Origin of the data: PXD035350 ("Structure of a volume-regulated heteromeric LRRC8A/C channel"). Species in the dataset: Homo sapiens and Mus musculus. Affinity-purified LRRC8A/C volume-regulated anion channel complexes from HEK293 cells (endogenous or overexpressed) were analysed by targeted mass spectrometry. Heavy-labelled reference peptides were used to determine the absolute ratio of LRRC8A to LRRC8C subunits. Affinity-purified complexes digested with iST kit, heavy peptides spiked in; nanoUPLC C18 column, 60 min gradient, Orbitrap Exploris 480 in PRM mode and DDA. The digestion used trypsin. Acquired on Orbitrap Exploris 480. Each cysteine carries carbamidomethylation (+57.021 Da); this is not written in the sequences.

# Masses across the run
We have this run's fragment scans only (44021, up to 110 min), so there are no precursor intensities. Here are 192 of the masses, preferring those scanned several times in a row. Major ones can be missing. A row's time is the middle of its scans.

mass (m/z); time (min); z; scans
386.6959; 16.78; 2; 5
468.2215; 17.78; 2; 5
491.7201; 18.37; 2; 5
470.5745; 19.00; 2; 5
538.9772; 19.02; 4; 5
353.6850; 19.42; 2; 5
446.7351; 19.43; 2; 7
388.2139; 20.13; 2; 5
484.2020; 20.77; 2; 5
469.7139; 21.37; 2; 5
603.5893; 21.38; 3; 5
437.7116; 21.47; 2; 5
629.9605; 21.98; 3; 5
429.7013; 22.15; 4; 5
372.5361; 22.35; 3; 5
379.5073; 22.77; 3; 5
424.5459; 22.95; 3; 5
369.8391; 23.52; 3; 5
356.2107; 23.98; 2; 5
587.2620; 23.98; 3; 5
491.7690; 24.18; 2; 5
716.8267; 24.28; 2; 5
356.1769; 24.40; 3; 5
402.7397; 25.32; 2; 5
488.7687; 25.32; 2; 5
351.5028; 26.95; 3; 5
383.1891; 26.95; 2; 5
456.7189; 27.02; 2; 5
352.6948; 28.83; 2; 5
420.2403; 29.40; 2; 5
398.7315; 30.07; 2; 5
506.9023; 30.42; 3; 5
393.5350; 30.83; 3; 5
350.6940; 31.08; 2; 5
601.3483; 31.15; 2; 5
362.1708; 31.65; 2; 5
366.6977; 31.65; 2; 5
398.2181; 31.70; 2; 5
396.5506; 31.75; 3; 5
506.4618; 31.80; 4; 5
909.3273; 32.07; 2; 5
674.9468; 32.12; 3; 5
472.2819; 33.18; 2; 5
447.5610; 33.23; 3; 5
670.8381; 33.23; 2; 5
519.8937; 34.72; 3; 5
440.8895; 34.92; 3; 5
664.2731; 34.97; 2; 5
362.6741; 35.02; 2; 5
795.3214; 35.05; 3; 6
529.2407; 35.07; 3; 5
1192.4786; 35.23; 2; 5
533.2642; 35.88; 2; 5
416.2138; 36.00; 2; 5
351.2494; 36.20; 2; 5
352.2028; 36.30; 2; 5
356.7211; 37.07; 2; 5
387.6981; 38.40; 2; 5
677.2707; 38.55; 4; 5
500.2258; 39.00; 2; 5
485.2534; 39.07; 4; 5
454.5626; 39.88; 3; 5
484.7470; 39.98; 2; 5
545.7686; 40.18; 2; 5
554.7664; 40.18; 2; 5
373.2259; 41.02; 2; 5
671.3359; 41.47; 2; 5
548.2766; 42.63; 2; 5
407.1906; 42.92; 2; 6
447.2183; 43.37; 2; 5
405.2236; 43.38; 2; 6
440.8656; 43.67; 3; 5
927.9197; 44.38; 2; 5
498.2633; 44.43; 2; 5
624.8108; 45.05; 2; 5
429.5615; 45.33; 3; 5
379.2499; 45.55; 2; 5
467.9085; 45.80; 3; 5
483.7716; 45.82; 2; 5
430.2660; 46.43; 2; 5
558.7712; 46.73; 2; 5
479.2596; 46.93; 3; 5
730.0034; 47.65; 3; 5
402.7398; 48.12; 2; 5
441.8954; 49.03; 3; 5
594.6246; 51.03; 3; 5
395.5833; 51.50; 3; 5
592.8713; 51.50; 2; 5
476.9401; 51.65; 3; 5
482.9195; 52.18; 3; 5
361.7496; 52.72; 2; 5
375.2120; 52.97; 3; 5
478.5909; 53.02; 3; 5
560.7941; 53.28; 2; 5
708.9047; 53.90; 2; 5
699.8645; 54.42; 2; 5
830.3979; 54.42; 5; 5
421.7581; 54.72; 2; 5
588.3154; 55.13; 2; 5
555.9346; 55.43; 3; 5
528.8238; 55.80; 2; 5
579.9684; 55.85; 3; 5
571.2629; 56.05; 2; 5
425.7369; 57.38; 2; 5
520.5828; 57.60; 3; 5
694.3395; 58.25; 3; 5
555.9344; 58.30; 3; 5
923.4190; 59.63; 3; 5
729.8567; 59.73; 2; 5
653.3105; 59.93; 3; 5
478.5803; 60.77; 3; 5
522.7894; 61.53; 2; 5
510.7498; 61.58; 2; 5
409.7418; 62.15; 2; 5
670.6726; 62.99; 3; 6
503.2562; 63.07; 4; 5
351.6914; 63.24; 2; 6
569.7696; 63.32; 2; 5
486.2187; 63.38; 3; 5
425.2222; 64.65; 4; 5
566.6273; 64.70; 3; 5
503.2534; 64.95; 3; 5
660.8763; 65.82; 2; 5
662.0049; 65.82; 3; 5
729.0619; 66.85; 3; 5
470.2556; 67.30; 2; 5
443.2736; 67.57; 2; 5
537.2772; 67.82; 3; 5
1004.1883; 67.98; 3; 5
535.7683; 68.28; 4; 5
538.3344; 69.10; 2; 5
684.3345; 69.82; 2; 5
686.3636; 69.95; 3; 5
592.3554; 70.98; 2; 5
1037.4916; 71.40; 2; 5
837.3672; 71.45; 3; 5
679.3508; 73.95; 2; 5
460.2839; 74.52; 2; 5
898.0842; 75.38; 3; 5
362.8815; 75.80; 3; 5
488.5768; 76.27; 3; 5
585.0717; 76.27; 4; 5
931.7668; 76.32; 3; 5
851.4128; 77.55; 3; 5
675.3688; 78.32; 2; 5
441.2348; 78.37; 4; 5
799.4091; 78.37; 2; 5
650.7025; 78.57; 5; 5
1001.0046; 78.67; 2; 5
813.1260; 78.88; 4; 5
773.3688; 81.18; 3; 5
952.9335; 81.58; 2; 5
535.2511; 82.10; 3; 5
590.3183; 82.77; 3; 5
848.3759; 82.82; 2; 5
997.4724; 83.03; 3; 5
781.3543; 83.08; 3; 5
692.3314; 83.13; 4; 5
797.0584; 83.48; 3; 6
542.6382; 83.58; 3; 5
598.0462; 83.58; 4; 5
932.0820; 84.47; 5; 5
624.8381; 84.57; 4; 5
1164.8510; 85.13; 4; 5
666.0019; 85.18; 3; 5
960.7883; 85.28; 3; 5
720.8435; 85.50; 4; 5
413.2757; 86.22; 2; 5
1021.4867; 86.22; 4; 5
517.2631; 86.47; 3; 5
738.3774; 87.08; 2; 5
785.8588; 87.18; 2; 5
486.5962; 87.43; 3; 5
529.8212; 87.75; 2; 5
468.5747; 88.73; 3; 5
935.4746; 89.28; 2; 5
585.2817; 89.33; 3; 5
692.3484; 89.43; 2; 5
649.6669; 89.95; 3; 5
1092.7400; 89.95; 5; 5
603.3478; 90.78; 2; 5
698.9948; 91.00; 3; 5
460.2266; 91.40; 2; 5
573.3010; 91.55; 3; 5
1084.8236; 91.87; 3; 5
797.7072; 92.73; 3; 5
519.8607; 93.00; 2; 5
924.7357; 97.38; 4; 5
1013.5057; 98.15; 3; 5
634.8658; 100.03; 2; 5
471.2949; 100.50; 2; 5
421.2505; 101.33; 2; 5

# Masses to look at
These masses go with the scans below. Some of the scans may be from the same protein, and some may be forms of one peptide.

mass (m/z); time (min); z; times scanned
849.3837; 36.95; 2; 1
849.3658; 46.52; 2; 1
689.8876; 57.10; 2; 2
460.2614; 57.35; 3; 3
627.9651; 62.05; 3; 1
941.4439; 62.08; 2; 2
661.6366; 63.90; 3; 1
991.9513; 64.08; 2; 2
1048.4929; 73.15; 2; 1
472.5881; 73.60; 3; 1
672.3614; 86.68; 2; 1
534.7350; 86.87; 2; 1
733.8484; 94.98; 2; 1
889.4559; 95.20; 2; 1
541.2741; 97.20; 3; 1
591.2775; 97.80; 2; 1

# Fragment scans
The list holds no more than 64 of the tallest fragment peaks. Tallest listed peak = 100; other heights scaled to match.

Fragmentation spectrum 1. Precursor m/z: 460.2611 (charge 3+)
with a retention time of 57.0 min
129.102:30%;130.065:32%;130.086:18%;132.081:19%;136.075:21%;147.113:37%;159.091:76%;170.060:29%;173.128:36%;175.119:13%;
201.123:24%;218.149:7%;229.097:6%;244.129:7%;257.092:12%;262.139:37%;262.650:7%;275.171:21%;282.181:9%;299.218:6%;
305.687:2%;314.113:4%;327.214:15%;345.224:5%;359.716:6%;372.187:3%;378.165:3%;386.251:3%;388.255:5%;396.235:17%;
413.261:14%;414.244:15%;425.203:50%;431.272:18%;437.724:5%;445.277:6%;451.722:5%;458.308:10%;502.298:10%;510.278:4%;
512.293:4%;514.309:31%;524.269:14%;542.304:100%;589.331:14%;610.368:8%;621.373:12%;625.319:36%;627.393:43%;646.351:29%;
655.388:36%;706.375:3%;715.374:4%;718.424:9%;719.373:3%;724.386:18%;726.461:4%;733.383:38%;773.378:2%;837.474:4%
Match: RAVSQIVTVYDK - 99%
Protein: E3 ubiquitin-protein ligase BRE1A (RNF20, Q5VTR2)
Fragment annotation:
129.102: y1-H2O
130.086: y1-NH3
136.075: imm Y
147.113: y1
173.128: internal VT-CO
201.123: internal VT
244.129: y2-H2O
262.139: y2
262.650: b5-H2O++
299.218: a3
327.214: b3
378.165: internal VYD
386.251: a4
396.235: b4-H2O
414.244: b4
425.203: y3
514.309: a5
524.269: y4
542.304: b5
625.319: y5
627.393: a6
655.388: b6
706.375: y6-H2O
724.386: y6
837.474: y7

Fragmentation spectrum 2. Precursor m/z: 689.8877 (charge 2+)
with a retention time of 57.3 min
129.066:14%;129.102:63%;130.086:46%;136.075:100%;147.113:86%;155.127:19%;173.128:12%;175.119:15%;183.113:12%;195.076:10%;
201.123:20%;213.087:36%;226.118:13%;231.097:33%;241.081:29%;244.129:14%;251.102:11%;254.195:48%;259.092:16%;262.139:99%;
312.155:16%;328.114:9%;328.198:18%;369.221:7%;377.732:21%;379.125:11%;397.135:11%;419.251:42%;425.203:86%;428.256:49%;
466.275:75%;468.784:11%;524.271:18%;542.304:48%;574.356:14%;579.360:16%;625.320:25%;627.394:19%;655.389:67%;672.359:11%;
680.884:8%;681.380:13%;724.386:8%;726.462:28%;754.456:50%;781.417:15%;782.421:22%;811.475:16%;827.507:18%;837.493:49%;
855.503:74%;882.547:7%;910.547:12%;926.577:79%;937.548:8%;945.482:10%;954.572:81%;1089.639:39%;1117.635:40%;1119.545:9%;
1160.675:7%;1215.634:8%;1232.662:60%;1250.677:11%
The same neutral mass as scan 1, at another charge and at about the same time. The peaks in common include scan 1's b5, b6, y1, y2, y3, y4, y5 and y6.
Match: RAVSQIVTVYDK - 99%
Protein: E3 ubiquitin-protein ligase BRE1A (RNF20, Q5VTR2)
Fragment annotation:
129.102: y1-H2O
130.086: y1-NH3
136.075: imm Y
147.113: y1
173.128: internal VT-CO
183.113: internal VT-H2O
201.123: internal VT
244.129: y2-H2O
262.139: y2
328.198: b6++
369.221: b7-NH3++
377.732: b7++
419.251: b8-H2O++
425.203: y3
428.256: b8++
468.784: b9-H2O++
524.271: y4
542.304: b5
625.320: y5
627.394: a6
655.389: b6
680.884: precursor-H2O++
681.380: precursor-NH3++
724.386: y6
726.462: a7
754.456: b7
827.507: a8
837.493: b8-H2O
855.503: b8
926.577: a9
937.548: b9-NH3
954.572: b9
1089.639: a10
1117.635: b10
1215.634: b11-NH3
1232.662: b11

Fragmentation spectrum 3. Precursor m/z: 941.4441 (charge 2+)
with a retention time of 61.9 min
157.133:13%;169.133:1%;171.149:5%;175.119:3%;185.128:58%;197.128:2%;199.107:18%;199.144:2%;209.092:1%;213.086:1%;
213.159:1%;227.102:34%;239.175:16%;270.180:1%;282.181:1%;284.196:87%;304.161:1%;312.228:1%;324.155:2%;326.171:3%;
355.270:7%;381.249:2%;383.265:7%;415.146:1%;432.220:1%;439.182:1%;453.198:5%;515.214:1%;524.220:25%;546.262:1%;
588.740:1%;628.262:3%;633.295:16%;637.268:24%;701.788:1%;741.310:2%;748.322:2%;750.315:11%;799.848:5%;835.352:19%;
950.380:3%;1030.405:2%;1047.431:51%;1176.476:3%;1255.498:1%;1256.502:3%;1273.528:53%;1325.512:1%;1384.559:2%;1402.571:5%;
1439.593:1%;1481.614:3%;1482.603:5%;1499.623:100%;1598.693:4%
Match: ALVVPEPEPDSDSNQER - 99%
Protein: E3 ubiquitin-protein ligase BRE1A (RNF20, Q5VTR2)
Fragment annotation:
157.133: a2
169.133: internal VP-CO
171.149: internal VV-CO
175.119: y1
185.128: b2
197.128: internal VP
199.107: internal PE-CO
199.144: internal VV
209.092: internal PE-H2O
213.086: internal PD
213.159: internal LV
227.102: internal PE
284.196: b3
304.161: y2
312.228: internal LVV
324.155: internal PEP
326.171: internal VPE
355.270: a4
383.265: b4
415.146: internal PDSD
432.220: y3
439.182: internal PEPD
453.198: internal PEPE
515.214: y9-H2O++
524.220: y9++
546.262: y4
588.740: y10++
628.262: y11-H2O++
633.295: y5
637.268: y11++
701.788: y12++
741.310: y13-H2O++
748.322: y6
750.315: y13++
799.848: y14++
835.352: y7
950.380: y8
1030.405: y9-NH3
1047.431: y9
1176.476: y10
1256.502: y11-NH3
1273.528: y11
1384.559: y12-H2O
1402.571: y12
1481.614: y13-H2O
1482.603: y13-NH3
1499.623: y13
1598.693: y14

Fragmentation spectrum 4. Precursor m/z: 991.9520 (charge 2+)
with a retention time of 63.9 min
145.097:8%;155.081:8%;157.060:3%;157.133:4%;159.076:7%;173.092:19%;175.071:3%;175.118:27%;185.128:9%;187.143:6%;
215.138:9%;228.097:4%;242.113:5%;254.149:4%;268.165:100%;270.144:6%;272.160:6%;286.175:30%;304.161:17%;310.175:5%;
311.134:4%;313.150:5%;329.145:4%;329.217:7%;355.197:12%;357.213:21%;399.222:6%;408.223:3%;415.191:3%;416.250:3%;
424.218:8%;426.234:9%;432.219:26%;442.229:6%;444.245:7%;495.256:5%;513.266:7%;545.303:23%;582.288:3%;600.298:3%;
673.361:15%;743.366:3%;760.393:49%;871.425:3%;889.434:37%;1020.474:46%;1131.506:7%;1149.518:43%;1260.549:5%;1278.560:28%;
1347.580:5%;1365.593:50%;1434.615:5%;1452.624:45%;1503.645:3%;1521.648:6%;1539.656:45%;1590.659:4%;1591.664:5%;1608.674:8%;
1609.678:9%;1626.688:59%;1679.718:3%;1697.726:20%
Match: ATLASSSSEEMESQLQER - 99%
Protein: E3 ubiquitin-protein ligase BRE1A (RNF20, Q5VTR2)
Fragment annotation:
145.097: a2
155.081: b2-H2O
157.060: internal SS-H2O
157.133: internal LA-CO
159.076: internal AS
173.092: b2
175.071: internal SS
175.118: y1
185.128: internal LA
187.143: internal TL-CO
215.138: internal TL
254.149: internal LAS-H2O
268.165: b3-H2O
272.160: internal LAS
286.175: b3
304.161: y2
329.217: a4
357.213: b4
415.191: y3-NH3
416.250: a5
426.234: b5-H2O
432.219: y3
444.245: b5
513.266: b6-H2O
545.303: y4
600.298: b7-H2O
673.361: y5
743.366: y6-NH3
760.393: y6
871.425: y7-H2O
889.434: y7
1020.474: y8
1131.506: y9-H2O
1149.518: y9
1260.549: y10-H2O
1278.560: y10
1347.580: y11-H2O
1365.593: y11
1434.615: y12-H2O
1452.624: y12
1521.648: y13-H2O
1539.656: y13
1608.674: y14-H2O
1609.678: y14-H2O M+1
1626.688: y14
1697.726: y15

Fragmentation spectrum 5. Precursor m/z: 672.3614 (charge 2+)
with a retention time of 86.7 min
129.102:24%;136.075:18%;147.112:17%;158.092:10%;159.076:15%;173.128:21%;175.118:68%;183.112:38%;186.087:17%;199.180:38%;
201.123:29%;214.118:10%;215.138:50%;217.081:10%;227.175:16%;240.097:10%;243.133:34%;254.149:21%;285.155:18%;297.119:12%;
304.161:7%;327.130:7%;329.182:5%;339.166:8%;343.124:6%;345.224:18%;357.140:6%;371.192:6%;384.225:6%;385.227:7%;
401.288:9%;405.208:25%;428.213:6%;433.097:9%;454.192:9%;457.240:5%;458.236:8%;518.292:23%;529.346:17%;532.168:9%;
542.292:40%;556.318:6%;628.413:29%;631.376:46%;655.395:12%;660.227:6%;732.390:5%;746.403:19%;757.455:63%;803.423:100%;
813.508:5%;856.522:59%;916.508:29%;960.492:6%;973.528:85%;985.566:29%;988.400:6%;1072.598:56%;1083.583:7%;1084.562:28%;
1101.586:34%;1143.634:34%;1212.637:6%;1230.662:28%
Match: LEQGLGDLLTER - 99%
Protein: E3 ubiquitin-protein ligase BRE1A (RNF20, Q5VTR2)
Fragment annotation:
158.092: y1-NH3
175.118: y1
186.087: internal QG
199.180: internal LL-CO
215.138: a2
227.175: internal LL
243.133: b2
304.161: y2
371.192: b3
405.208: y3
428.213: b4
518.292: y4
542.292: y10-H2O++
631.376: y5
746.403: y6
803.423: y7
916.508: y8
973.528: y9
1083.583: y10-H2O
1084.562: y10-NH3
1101.586: y10

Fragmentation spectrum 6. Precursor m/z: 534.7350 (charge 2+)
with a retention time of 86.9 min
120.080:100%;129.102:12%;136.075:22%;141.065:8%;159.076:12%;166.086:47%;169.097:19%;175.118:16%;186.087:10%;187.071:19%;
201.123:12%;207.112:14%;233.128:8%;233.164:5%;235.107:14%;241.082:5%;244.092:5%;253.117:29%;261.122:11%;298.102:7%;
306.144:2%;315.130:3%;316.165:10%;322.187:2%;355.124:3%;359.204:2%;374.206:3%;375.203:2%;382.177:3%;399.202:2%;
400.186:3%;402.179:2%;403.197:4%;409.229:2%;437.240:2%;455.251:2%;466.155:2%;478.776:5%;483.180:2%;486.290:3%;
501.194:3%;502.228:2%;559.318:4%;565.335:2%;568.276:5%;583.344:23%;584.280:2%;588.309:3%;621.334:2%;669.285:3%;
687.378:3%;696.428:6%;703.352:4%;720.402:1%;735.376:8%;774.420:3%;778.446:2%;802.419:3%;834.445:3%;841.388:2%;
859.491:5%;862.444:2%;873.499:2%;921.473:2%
Match: GEGQEPAFSF - 99%
Protein: E3 ubiquitin-protein ligase BRE1A (RNF20, Q5VTR2)
Fragment annotation:
120.080: imm F
159.076: a2
166.086: y1
169.097: internal PA
186.087: internal GQ
187.071: b2
235.107: y2-H2O
244.092: b3
253.117: y2
306.144: internal AFS
315.130: internal EGQ
316.165: internal PAF
355.124: b4-NH3
382.177: y3-H2O
400.186: y3
403.197: internal PAFS
483.180: b5-H2O
501.194: b5
568.276: y5
669.285: b7

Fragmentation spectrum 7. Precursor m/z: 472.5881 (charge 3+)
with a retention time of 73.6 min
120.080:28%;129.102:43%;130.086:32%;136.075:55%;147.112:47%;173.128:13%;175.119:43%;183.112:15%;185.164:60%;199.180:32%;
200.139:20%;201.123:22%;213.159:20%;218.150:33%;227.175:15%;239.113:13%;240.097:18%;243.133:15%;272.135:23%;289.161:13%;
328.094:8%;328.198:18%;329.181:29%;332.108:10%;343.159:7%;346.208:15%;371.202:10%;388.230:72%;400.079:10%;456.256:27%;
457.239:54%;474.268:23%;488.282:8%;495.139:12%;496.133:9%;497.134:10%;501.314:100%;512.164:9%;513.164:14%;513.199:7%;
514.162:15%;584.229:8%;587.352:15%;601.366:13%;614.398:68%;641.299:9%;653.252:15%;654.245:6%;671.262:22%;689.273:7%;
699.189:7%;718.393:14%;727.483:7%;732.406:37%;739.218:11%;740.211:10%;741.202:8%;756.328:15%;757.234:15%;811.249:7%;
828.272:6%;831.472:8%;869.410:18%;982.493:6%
Match: QATDDASLLIVNR - 99%
Protein: E3 ubiquitin-protein ligase BRE1A (RNF20, Q5VTR2)
Fragment annotation:
175.119: y1
272.135: y2-NH3
289.161: y2
332.108: internal TDD
371.202: y3-NH3
388.230: y3
501.314: y4
584.229: b6-H2O
614.398: y5
671.262: b7-H2O
689.273: b7
727.483: y6
Probably mixed in: LVMLNNLK/2 at m/z 472.78, with y1 147.112, b2 213.159, y4 488.282, y5 601.366, y6 732.406, y7 831.472

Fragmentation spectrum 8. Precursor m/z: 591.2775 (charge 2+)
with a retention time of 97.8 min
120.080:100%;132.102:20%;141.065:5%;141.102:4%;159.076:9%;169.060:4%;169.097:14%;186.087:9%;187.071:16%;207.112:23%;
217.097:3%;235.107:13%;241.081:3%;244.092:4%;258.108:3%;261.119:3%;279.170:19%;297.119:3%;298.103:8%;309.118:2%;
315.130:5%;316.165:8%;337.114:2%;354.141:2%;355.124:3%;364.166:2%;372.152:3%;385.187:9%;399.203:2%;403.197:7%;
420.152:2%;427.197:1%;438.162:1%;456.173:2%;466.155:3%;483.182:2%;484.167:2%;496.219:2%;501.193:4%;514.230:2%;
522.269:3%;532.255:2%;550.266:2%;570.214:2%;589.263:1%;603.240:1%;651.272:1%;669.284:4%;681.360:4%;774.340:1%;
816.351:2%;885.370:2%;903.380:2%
Against scan 6, this peptide measures about 113.09 Da heavier. Shared peaks include scan 6's b2, b3, b5 and b7. Moved by the same mass: that scan's y1 to 279.170 (y2 here), y5 to 681.360 (y6 here).
Match: GEGQEPAFSFL - 99%
Protein: E3 ubiquitin-protein ligase BRE1A (RNF20, Q5VTR2)
Fragment annotation:
120.080: imm F
132.102: y1
141.102: internal PA-CO
159.076: a2
169.060: b2-H2O
169.097: internal PA
186.087: internal GQ
187.071: b2
207.112: internal FS-CO
217.097: internal FS-H2O
235.107: internal FS
244.092: b3
258.108: internal QE
279.170: y2
297.119: internal EGQ-H2O
315.130: internal EGQ
316.165: internal PAF
354.141: b4-H2O
355.124: b4-NH3
372.152: b4
403.197: internal PAFS
483.182: b5-H2O
484.167: b5-NH3
501.193: b5
550.266: internal PAFSF
651.272: b7-H2O
669.284: b7
681.360: y6
816.351: b8
885.370: b9-H2O
903.380: b9

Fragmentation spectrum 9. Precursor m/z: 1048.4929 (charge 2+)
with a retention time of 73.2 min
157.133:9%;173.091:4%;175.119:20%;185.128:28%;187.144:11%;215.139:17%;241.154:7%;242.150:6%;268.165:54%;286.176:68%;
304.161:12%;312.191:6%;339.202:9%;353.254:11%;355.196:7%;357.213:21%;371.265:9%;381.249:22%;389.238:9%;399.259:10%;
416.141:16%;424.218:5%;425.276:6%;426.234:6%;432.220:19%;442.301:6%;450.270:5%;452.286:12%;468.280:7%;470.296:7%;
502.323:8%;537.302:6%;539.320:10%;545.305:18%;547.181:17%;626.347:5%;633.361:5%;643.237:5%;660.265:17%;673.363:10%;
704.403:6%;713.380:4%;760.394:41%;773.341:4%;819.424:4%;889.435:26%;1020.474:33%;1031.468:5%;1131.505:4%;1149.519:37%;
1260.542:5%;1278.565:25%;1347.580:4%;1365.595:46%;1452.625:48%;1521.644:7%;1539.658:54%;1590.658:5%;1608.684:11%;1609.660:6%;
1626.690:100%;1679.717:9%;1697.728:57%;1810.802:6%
Relative to scan 4, this peptide measures about 113.08 Da heavier. The peaks in common include that scan's y8, y9, y10, y11, y12, y13, y14 and y15. Shifted by that mass: scan 4's b2 to 286.176 (b3 here), b3 to 399.259 (b4 here), b4 to 470.296 (b5 here).
Match: LATLASSSSEEMESQLQER - 99%
Protein: E3 ubiquitin-protein ligase BRE1A (RNF20, Q5VTR2)
Fragment annotation:
157.133: a2
173.091: internal AT
175.119: y1
185.128: b2
187.144: internal TL-CO
215.139: internal TL
242.150: internal QL
268.165: b3-H2O
286.176: b3
304.161: y2
357.213: internal ATLA
371.265: a4
381.249: b4-H2O
399.259: b4
432.220: y3
442.301: a5
452.286: b5-H2O
470.296: b5
539.320: b6-H2O
545.305: y4
626.347: b7-H2O
673.363: y5
713.380: b8-H2O
760.394: y6
889.435: y7
1020.474: y8
1131.505: y9-H2O
1149.519: y9
1260.542: y10-H2O
1278.565: y10
1347.580: y11-H2O
1365.595: y11
1452.625: y12
1521.644: y13-H2O
1539.658: y13
1608.684: y14-H2O
1609.660: y14-NH3
1626.690: y14
1679.717: y15-H2O
1697.728: y15
1810.802: y16

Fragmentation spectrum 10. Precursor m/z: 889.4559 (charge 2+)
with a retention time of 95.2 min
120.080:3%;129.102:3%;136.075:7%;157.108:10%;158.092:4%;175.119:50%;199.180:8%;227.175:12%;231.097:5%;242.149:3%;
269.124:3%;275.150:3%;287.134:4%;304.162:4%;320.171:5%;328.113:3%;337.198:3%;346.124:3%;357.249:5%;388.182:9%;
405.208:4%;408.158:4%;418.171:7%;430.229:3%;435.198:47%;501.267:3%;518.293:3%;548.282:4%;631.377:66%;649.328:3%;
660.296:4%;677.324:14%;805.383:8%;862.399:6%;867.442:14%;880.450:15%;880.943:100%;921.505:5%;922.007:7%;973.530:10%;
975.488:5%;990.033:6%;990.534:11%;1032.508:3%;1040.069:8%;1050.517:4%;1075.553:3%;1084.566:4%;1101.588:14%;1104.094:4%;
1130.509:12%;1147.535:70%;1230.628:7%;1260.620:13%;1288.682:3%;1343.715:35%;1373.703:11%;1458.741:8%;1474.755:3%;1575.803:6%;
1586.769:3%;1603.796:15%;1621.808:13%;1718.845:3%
Against scan 5, this peptide measures about 434.19 Da heavier. The peaks in common include scan 5's y1, y2, y3, y4, y5, y9 and y10. Moved by the same mass: that scan's b2 to 677.324 (b5 here), b3 to 805.383 (b6 here), b4 to 862.399 (b7 here).
Match: RYDLEQGLGDLLTER - 99%
Protein: E3 ubiquitin-protein ligase BRE1A (RNF20, Q5VTR2)
Fragment annotation:
136.075: imm Y
157.108: y1-H2O
158.092: y1-NH3
175.119: y1
199.180: internal LL-CO
227.175: internal LL
231.097: internal TE
287.134: y2-NH3
304.162: y2
320.171: b2
388.182: y3-NH3
405.208: y3
418.171: b3-NH3
435.198: b3
501.267: y4-NH3
518.293: y4
548.282: b4
631.377: y5
649.328: a5
660.296: b5-NH3
677.324: b5
805.383: b6
862.399: b7
880.450: precursor-H2O++
880.943: precursor-NH3++
973.530: y9
975.488: b8
1032.508: b9
1084.566: y10-NH3
1101.588: y10
1130.509: b10-NH3
1147.535: b10
1230.628: y11
1260.620: b11
1343.715: y12
1373.703: b12
1458.741: y13
1474.755: b13
1575.803: a14
1586.769: b14-NH3
1603.796: b14
1621.808: y14

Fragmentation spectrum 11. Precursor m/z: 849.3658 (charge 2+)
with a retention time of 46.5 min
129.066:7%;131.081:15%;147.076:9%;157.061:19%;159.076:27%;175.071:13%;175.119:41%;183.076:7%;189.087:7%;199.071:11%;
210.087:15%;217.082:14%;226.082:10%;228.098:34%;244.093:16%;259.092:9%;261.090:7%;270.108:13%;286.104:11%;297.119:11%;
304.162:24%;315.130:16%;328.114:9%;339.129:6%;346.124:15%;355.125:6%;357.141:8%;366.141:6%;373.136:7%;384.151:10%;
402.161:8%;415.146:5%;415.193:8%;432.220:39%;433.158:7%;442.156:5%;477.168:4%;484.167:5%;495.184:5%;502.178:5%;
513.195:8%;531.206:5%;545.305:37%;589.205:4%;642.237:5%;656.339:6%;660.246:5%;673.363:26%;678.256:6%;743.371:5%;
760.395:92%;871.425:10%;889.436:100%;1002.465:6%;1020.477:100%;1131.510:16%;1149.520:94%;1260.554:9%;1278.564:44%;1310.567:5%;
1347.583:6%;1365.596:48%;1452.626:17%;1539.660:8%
Relative to scan 4, the neutral mass is about 285.17 Da lighter. Recurring here: scan 4's y6, y7, y8, y9, y10, y11, y12 and y13. Shifted by that mass: scan 4's b5 to 159.076 (b2 here).
Match: ASSSSEEMESQLQER - 99%
Protein: E3 ubiquitin-protein ligase BRE1A (RNF20, Q5VTR2)
Fragment annotation:
131.081: a2
147.076: internal SS-CO
157.061: internal SS-H2O
159.076: b2
175.071: internal SS
175.119: y1
189.087: internal SE-CO
199.071: internal SE-H2O
217.082: internal SE
228.098: b3-H2O
259.092: internal EE
261.090: internal EM
304.162: y2
315.130: b4-H2O
328.114: internal SEE-H2O
346.124: internal SEE
402.161: b5-H2O
415.193: y3-NH3
432.220: y3
433.158: internal SSEE
477.168: internal SEEM
531.206: b6-H2O
545.305: y4
656.339: y5-NH3
660.246: b7-H2O
673.363: y5
678.256: b7
743.371: y6-NH3
760.395: y6
871.425: y7-H2O
889.436: y7
1002.465: y8-H2O
1020.477: y8
1131.510: y9-H2O
1149.520: y9
1260.554: y10-H2O
1278.564: y10
1347.583: y11-H2O
1365.596: y11
1452.626: y12
1539.660: y13

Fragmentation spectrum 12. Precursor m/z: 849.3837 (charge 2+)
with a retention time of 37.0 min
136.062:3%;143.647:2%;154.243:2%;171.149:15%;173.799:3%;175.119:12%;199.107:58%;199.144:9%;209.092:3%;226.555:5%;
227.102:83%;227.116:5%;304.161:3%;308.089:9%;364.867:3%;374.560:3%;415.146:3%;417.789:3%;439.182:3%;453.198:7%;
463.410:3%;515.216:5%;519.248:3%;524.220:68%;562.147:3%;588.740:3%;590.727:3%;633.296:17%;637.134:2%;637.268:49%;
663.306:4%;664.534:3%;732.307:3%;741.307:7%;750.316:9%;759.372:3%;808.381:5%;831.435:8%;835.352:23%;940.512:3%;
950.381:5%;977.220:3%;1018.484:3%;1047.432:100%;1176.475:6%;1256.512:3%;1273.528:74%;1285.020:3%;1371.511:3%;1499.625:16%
Against scan 3, this peptide measures about 184.12 Da lighter. The peaks in common include scan 3's y9, y9++, y10, y10++, y11, y11++, y13 and y13++. Moved by the same mass: scan 3's b4 to 199.144 (b2 here).
Match: VVPEPEPDSDSNQER - 99%
Protein: E3 ubiquitin-protein ligase BRE1A (RNF20, Q5VTR2)
Fragment annotation:
171.149: a2
175.119: y1
199.107: internal PE-CO
199.144: b2
209.092: internal PE-H2O
227.102: internal PE
304.161: y2
415.146: internal PDSD
439.182: internal PEPD
453.198: internal PEPE
515.216: y9-H2O++
524.220: y9++
588.740: y10++
633.296: y5
637.268: y11++
741.307: y13-H2O++
750.316: y13++
835.352: y7
950.381: y8
1047.432: y9
1176.475: y10
1256.512: y11-NH3
1273.528: y11
1499.625: y13

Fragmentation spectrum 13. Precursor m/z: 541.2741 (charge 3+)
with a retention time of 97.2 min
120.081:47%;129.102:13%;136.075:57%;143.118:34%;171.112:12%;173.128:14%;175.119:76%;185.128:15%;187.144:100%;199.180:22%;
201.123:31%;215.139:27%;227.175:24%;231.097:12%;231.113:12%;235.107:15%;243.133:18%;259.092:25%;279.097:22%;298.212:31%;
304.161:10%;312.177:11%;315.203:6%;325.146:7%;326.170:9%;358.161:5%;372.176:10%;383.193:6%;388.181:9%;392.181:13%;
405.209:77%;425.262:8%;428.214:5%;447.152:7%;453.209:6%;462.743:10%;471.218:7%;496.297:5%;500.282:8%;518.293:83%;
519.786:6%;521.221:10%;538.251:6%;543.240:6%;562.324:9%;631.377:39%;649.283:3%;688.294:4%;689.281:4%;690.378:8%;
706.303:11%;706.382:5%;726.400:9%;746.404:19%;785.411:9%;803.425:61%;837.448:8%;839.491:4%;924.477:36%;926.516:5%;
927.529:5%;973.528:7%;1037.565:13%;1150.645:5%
Relative to scan 10, this peptide measures about 156.10 Da lighter. Recurring here: that scan's y1, y2, y3, y4, y5 and y9. Moved by the same mass: that scan's b3 to 279.097 (b2 here), b4 to 392.181 (b3 here), b5 to 521.221 (b4 here), b6 to 649.283 (b5 here), b7 to 706.303 (b6 here).
Match: YDLEQGLGDLLTER - 99%
Protein: E3 ubiquitin-protein ligase BRE1A (RNF20, Q5VTR2)
Fragment annotation:
136.075: imm Y
143.118: internal GL-CO
171.112: internal GL
175.119: y1
187.144: internal LT-CO
199.180: internal LL-CO
215.139: internal LT
227.175: internal LL
231.097: internal TE
243.133: internal LE
279.097: b2
304.161: y2
358.161: internal DLE
388.181: y3-NH3
392.181: b3
405.209: y3
428.214: internal LEQG
500.282: y4-H2O
518.293: y4
521.221: b4
631.377: y5
649.283: b5
688.294: b6-H2O
689.281: b6-NH3
706.303: b6
746.404: y6
785.411: y7-H2O
803.425: y7
973.528: y9

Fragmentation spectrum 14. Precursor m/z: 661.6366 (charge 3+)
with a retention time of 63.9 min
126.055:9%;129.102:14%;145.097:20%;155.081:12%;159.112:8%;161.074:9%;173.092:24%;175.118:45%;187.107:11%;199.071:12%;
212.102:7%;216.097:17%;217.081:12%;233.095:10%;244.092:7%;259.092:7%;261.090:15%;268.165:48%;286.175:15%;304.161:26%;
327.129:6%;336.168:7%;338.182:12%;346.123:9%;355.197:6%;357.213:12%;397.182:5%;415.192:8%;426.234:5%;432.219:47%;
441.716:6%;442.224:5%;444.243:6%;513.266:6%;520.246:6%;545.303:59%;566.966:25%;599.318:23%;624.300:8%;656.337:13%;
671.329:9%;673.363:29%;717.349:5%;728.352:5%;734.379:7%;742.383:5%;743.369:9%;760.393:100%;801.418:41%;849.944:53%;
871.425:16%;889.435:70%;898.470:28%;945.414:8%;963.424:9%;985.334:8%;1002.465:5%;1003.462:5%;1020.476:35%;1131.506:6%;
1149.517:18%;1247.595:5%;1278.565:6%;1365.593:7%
The same neutral mass as scan 4, at another charge and at about the same time. The peaks in common include that scan's y4, y5, y6, y7, y8, y9, y10 and y11.
Match: ATLASSSSEEMESQLQER - 99%
Protein: E3 ubiquitin-protein ligase BRE1A (RNF20, Q5VTR2)
Fragment annotation:
145.097: a2
155.081: b2-H2O
173.092: b2
175.118: y1
199.071: internal SE-H2O
216.097: internal SQ
217.081: internal SE
233.095: internal EM-CO
259.092: internal EE
261.090: internal EM
268.165: b3-H2O
286.175: b3
304.161: y2
346.123: internal SEE
357.213: b4
415.192: y3-NH3
426.234: b5-H2O
432.219: y3
444.243: b5
513.266: b6-H2O
545.303: y4
656.337: y5-NH3
673.363: y5
742.383: y6-H2O
743.369: y6-NH3
760.393: y6
871.425: y7-H2O
889.435: y7
945.414: b10-H2O
963.424: b10
1002.465: y8-H2O
1003.462: y8-H2O M+1
1020.476: y8
1131.506: y9-H2O
1149.517: y9
1278.565: y10
1365.593: y11

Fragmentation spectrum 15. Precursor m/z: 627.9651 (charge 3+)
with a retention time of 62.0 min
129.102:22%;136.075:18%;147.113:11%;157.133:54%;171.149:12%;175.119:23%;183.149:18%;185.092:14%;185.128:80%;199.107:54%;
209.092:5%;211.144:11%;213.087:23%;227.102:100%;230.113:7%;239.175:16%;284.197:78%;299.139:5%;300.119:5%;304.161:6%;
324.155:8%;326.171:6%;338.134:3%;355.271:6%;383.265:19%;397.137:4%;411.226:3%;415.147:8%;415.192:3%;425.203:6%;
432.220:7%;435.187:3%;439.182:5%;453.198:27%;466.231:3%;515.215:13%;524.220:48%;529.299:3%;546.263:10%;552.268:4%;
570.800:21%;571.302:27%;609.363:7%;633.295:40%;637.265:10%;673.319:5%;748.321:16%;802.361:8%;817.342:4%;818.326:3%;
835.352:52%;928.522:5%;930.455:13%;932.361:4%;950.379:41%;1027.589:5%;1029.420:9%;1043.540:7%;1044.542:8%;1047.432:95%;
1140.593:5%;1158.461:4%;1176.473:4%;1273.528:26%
Same neutral mass as scan 3, at another charge and at about the same time. Shared peaks include scan 3's y6, y7, y8, y9, y9++, y10, y11 and y11++.
Match: ALVVPEPEPDSDSNQER - 99%
Protein: E3 ubiquitin-protein ligase BRE1A (RNF20, Q5VTR2)
Fragment annotation:
157.133: a2
175.119: y1
185.092: internal PD-CO
185.128: b2
199.107: internal PE-CO
209.092: internal PE-H2O
213.087: internal PD
227.102: internal PE
284.197: b3
300.119: internal PDS
304.161: y2
324.155: internal PEP
326.171: internal VPE
355.271: a4
383.265: b4
415.147: internal PDSD
415.192: y3-NH3
432.220: y3
439.182: internal PEPD
453.198: internal PEPE
515.215: y9-H2O++
524.220: y9++
546.263: y4
609.363: b6
633.295: y5
637.265: y11++
748.321: y6
817.342: y7-H2O
818.326: y7-NH3
835.352: y7
932.361: y8-H2O
950.379: y8
1029.420: y9-H2O
1047.432: y9
1158.461: y10-H2O
1176.473: y10
1273.528: y11
Probably mixed in: IPLKEYSFEK/2 at m/z 627.34, with y1 147.113, b2 211.144, y5 673.319, y6 802.361, y7 930.455, y8 1043.540, y9 1140.593

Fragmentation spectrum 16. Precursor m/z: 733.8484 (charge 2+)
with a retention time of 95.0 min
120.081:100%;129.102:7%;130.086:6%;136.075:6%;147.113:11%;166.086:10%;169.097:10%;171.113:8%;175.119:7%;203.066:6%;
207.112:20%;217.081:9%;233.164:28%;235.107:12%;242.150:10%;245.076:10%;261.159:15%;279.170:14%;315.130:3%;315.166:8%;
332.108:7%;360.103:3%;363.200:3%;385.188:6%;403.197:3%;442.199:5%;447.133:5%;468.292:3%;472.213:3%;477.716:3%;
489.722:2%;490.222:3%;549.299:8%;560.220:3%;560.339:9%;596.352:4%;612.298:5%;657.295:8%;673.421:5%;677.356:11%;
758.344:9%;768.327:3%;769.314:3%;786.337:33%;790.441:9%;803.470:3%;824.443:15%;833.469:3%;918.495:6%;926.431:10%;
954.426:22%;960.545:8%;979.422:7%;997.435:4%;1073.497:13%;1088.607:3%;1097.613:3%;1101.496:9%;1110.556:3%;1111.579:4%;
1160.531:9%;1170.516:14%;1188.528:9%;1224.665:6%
Relative to scan 8, the neutral mass is about 285.14 Da heavier. The peaks in common include that scan's y2. Shifted by that mass: scan 8's b2 to 472.213 (b4 here), b4 to 657.295 (b6 here), b5 to 786.337 (b7 here), b7 to 954.426 (b9 here), b8 to 1101.496 (b10 here).
Match: ERGEGQEPAFSFL - 99%
Protein: E3 ubiquitin-protein ligase BRE1A (RNF20, Q5VTR2)
Fragment annotation:
120.081: imm F
261.159: y2-H2O
279.170: y2
315.130: internal EGQ
403.197: internal PAFS
442.199: b8++
472.213: b4
477.716: b9++
657.295: b6
758.344: a7
768.327: b7-H2O
769.314: b7-NH3
786.337: b7
926.431: a9
954.426: b9
1073.497: a10
1101.496: b10
1160.531: a11
1170.516: b11-H2O
1188.528: b11

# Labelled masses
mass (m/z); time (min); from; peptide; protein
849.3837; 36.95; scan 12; VVPEPEPDSDSNQER; RNF20
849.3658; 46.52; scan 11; ASSSSEEMESQLQER; RNF20
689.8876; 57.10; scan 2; RAVSQIVTVYDK; RNF20
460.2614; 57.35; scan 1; RAVSQIVTVYDK; RNF20
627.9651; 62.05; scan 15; ALVVPEPEPDSDSNQER; RNF20
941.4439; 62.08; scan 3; ALVVPEPEPDSDSNQER; RNF20
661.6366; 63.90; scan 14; ATLASSSSEEMESQLQER; RNF20
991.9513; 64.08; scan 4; ATLASSSSEEMESQLQER; RNF20
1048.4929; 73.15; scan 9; LATLASSSSEEMESQLQER; RNF20
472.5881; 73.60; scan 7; QATDDASLLIVNR; RNF20
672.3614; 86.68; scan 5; LEQGLGDLLTER; RNF20
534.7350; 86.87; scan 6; GEGQEPAFSF; RNF20
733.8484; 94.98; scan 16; ERGEGQEPAFSFL; RNF20
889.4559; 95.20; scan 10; RYDLEQGLGDLLTER; RNF20
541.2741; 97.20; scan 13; YDLEQGLGDLLTER; RNF20
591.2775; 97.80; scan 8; GEGQEPAFSFL; RNF20

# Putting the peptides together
- Scans 1, 2, 3, 4, 5, 6, 7, 8, 9, 10, 11, 12, 13, 14, 15 and 16: 13 peptides of E3 ubiquitin-protein ligase BRE1A (RNF20, Q5VTR2). These scans cover residues 83-95, 110-124, 126-142, 147-177 and 183-194 of its 975 residues.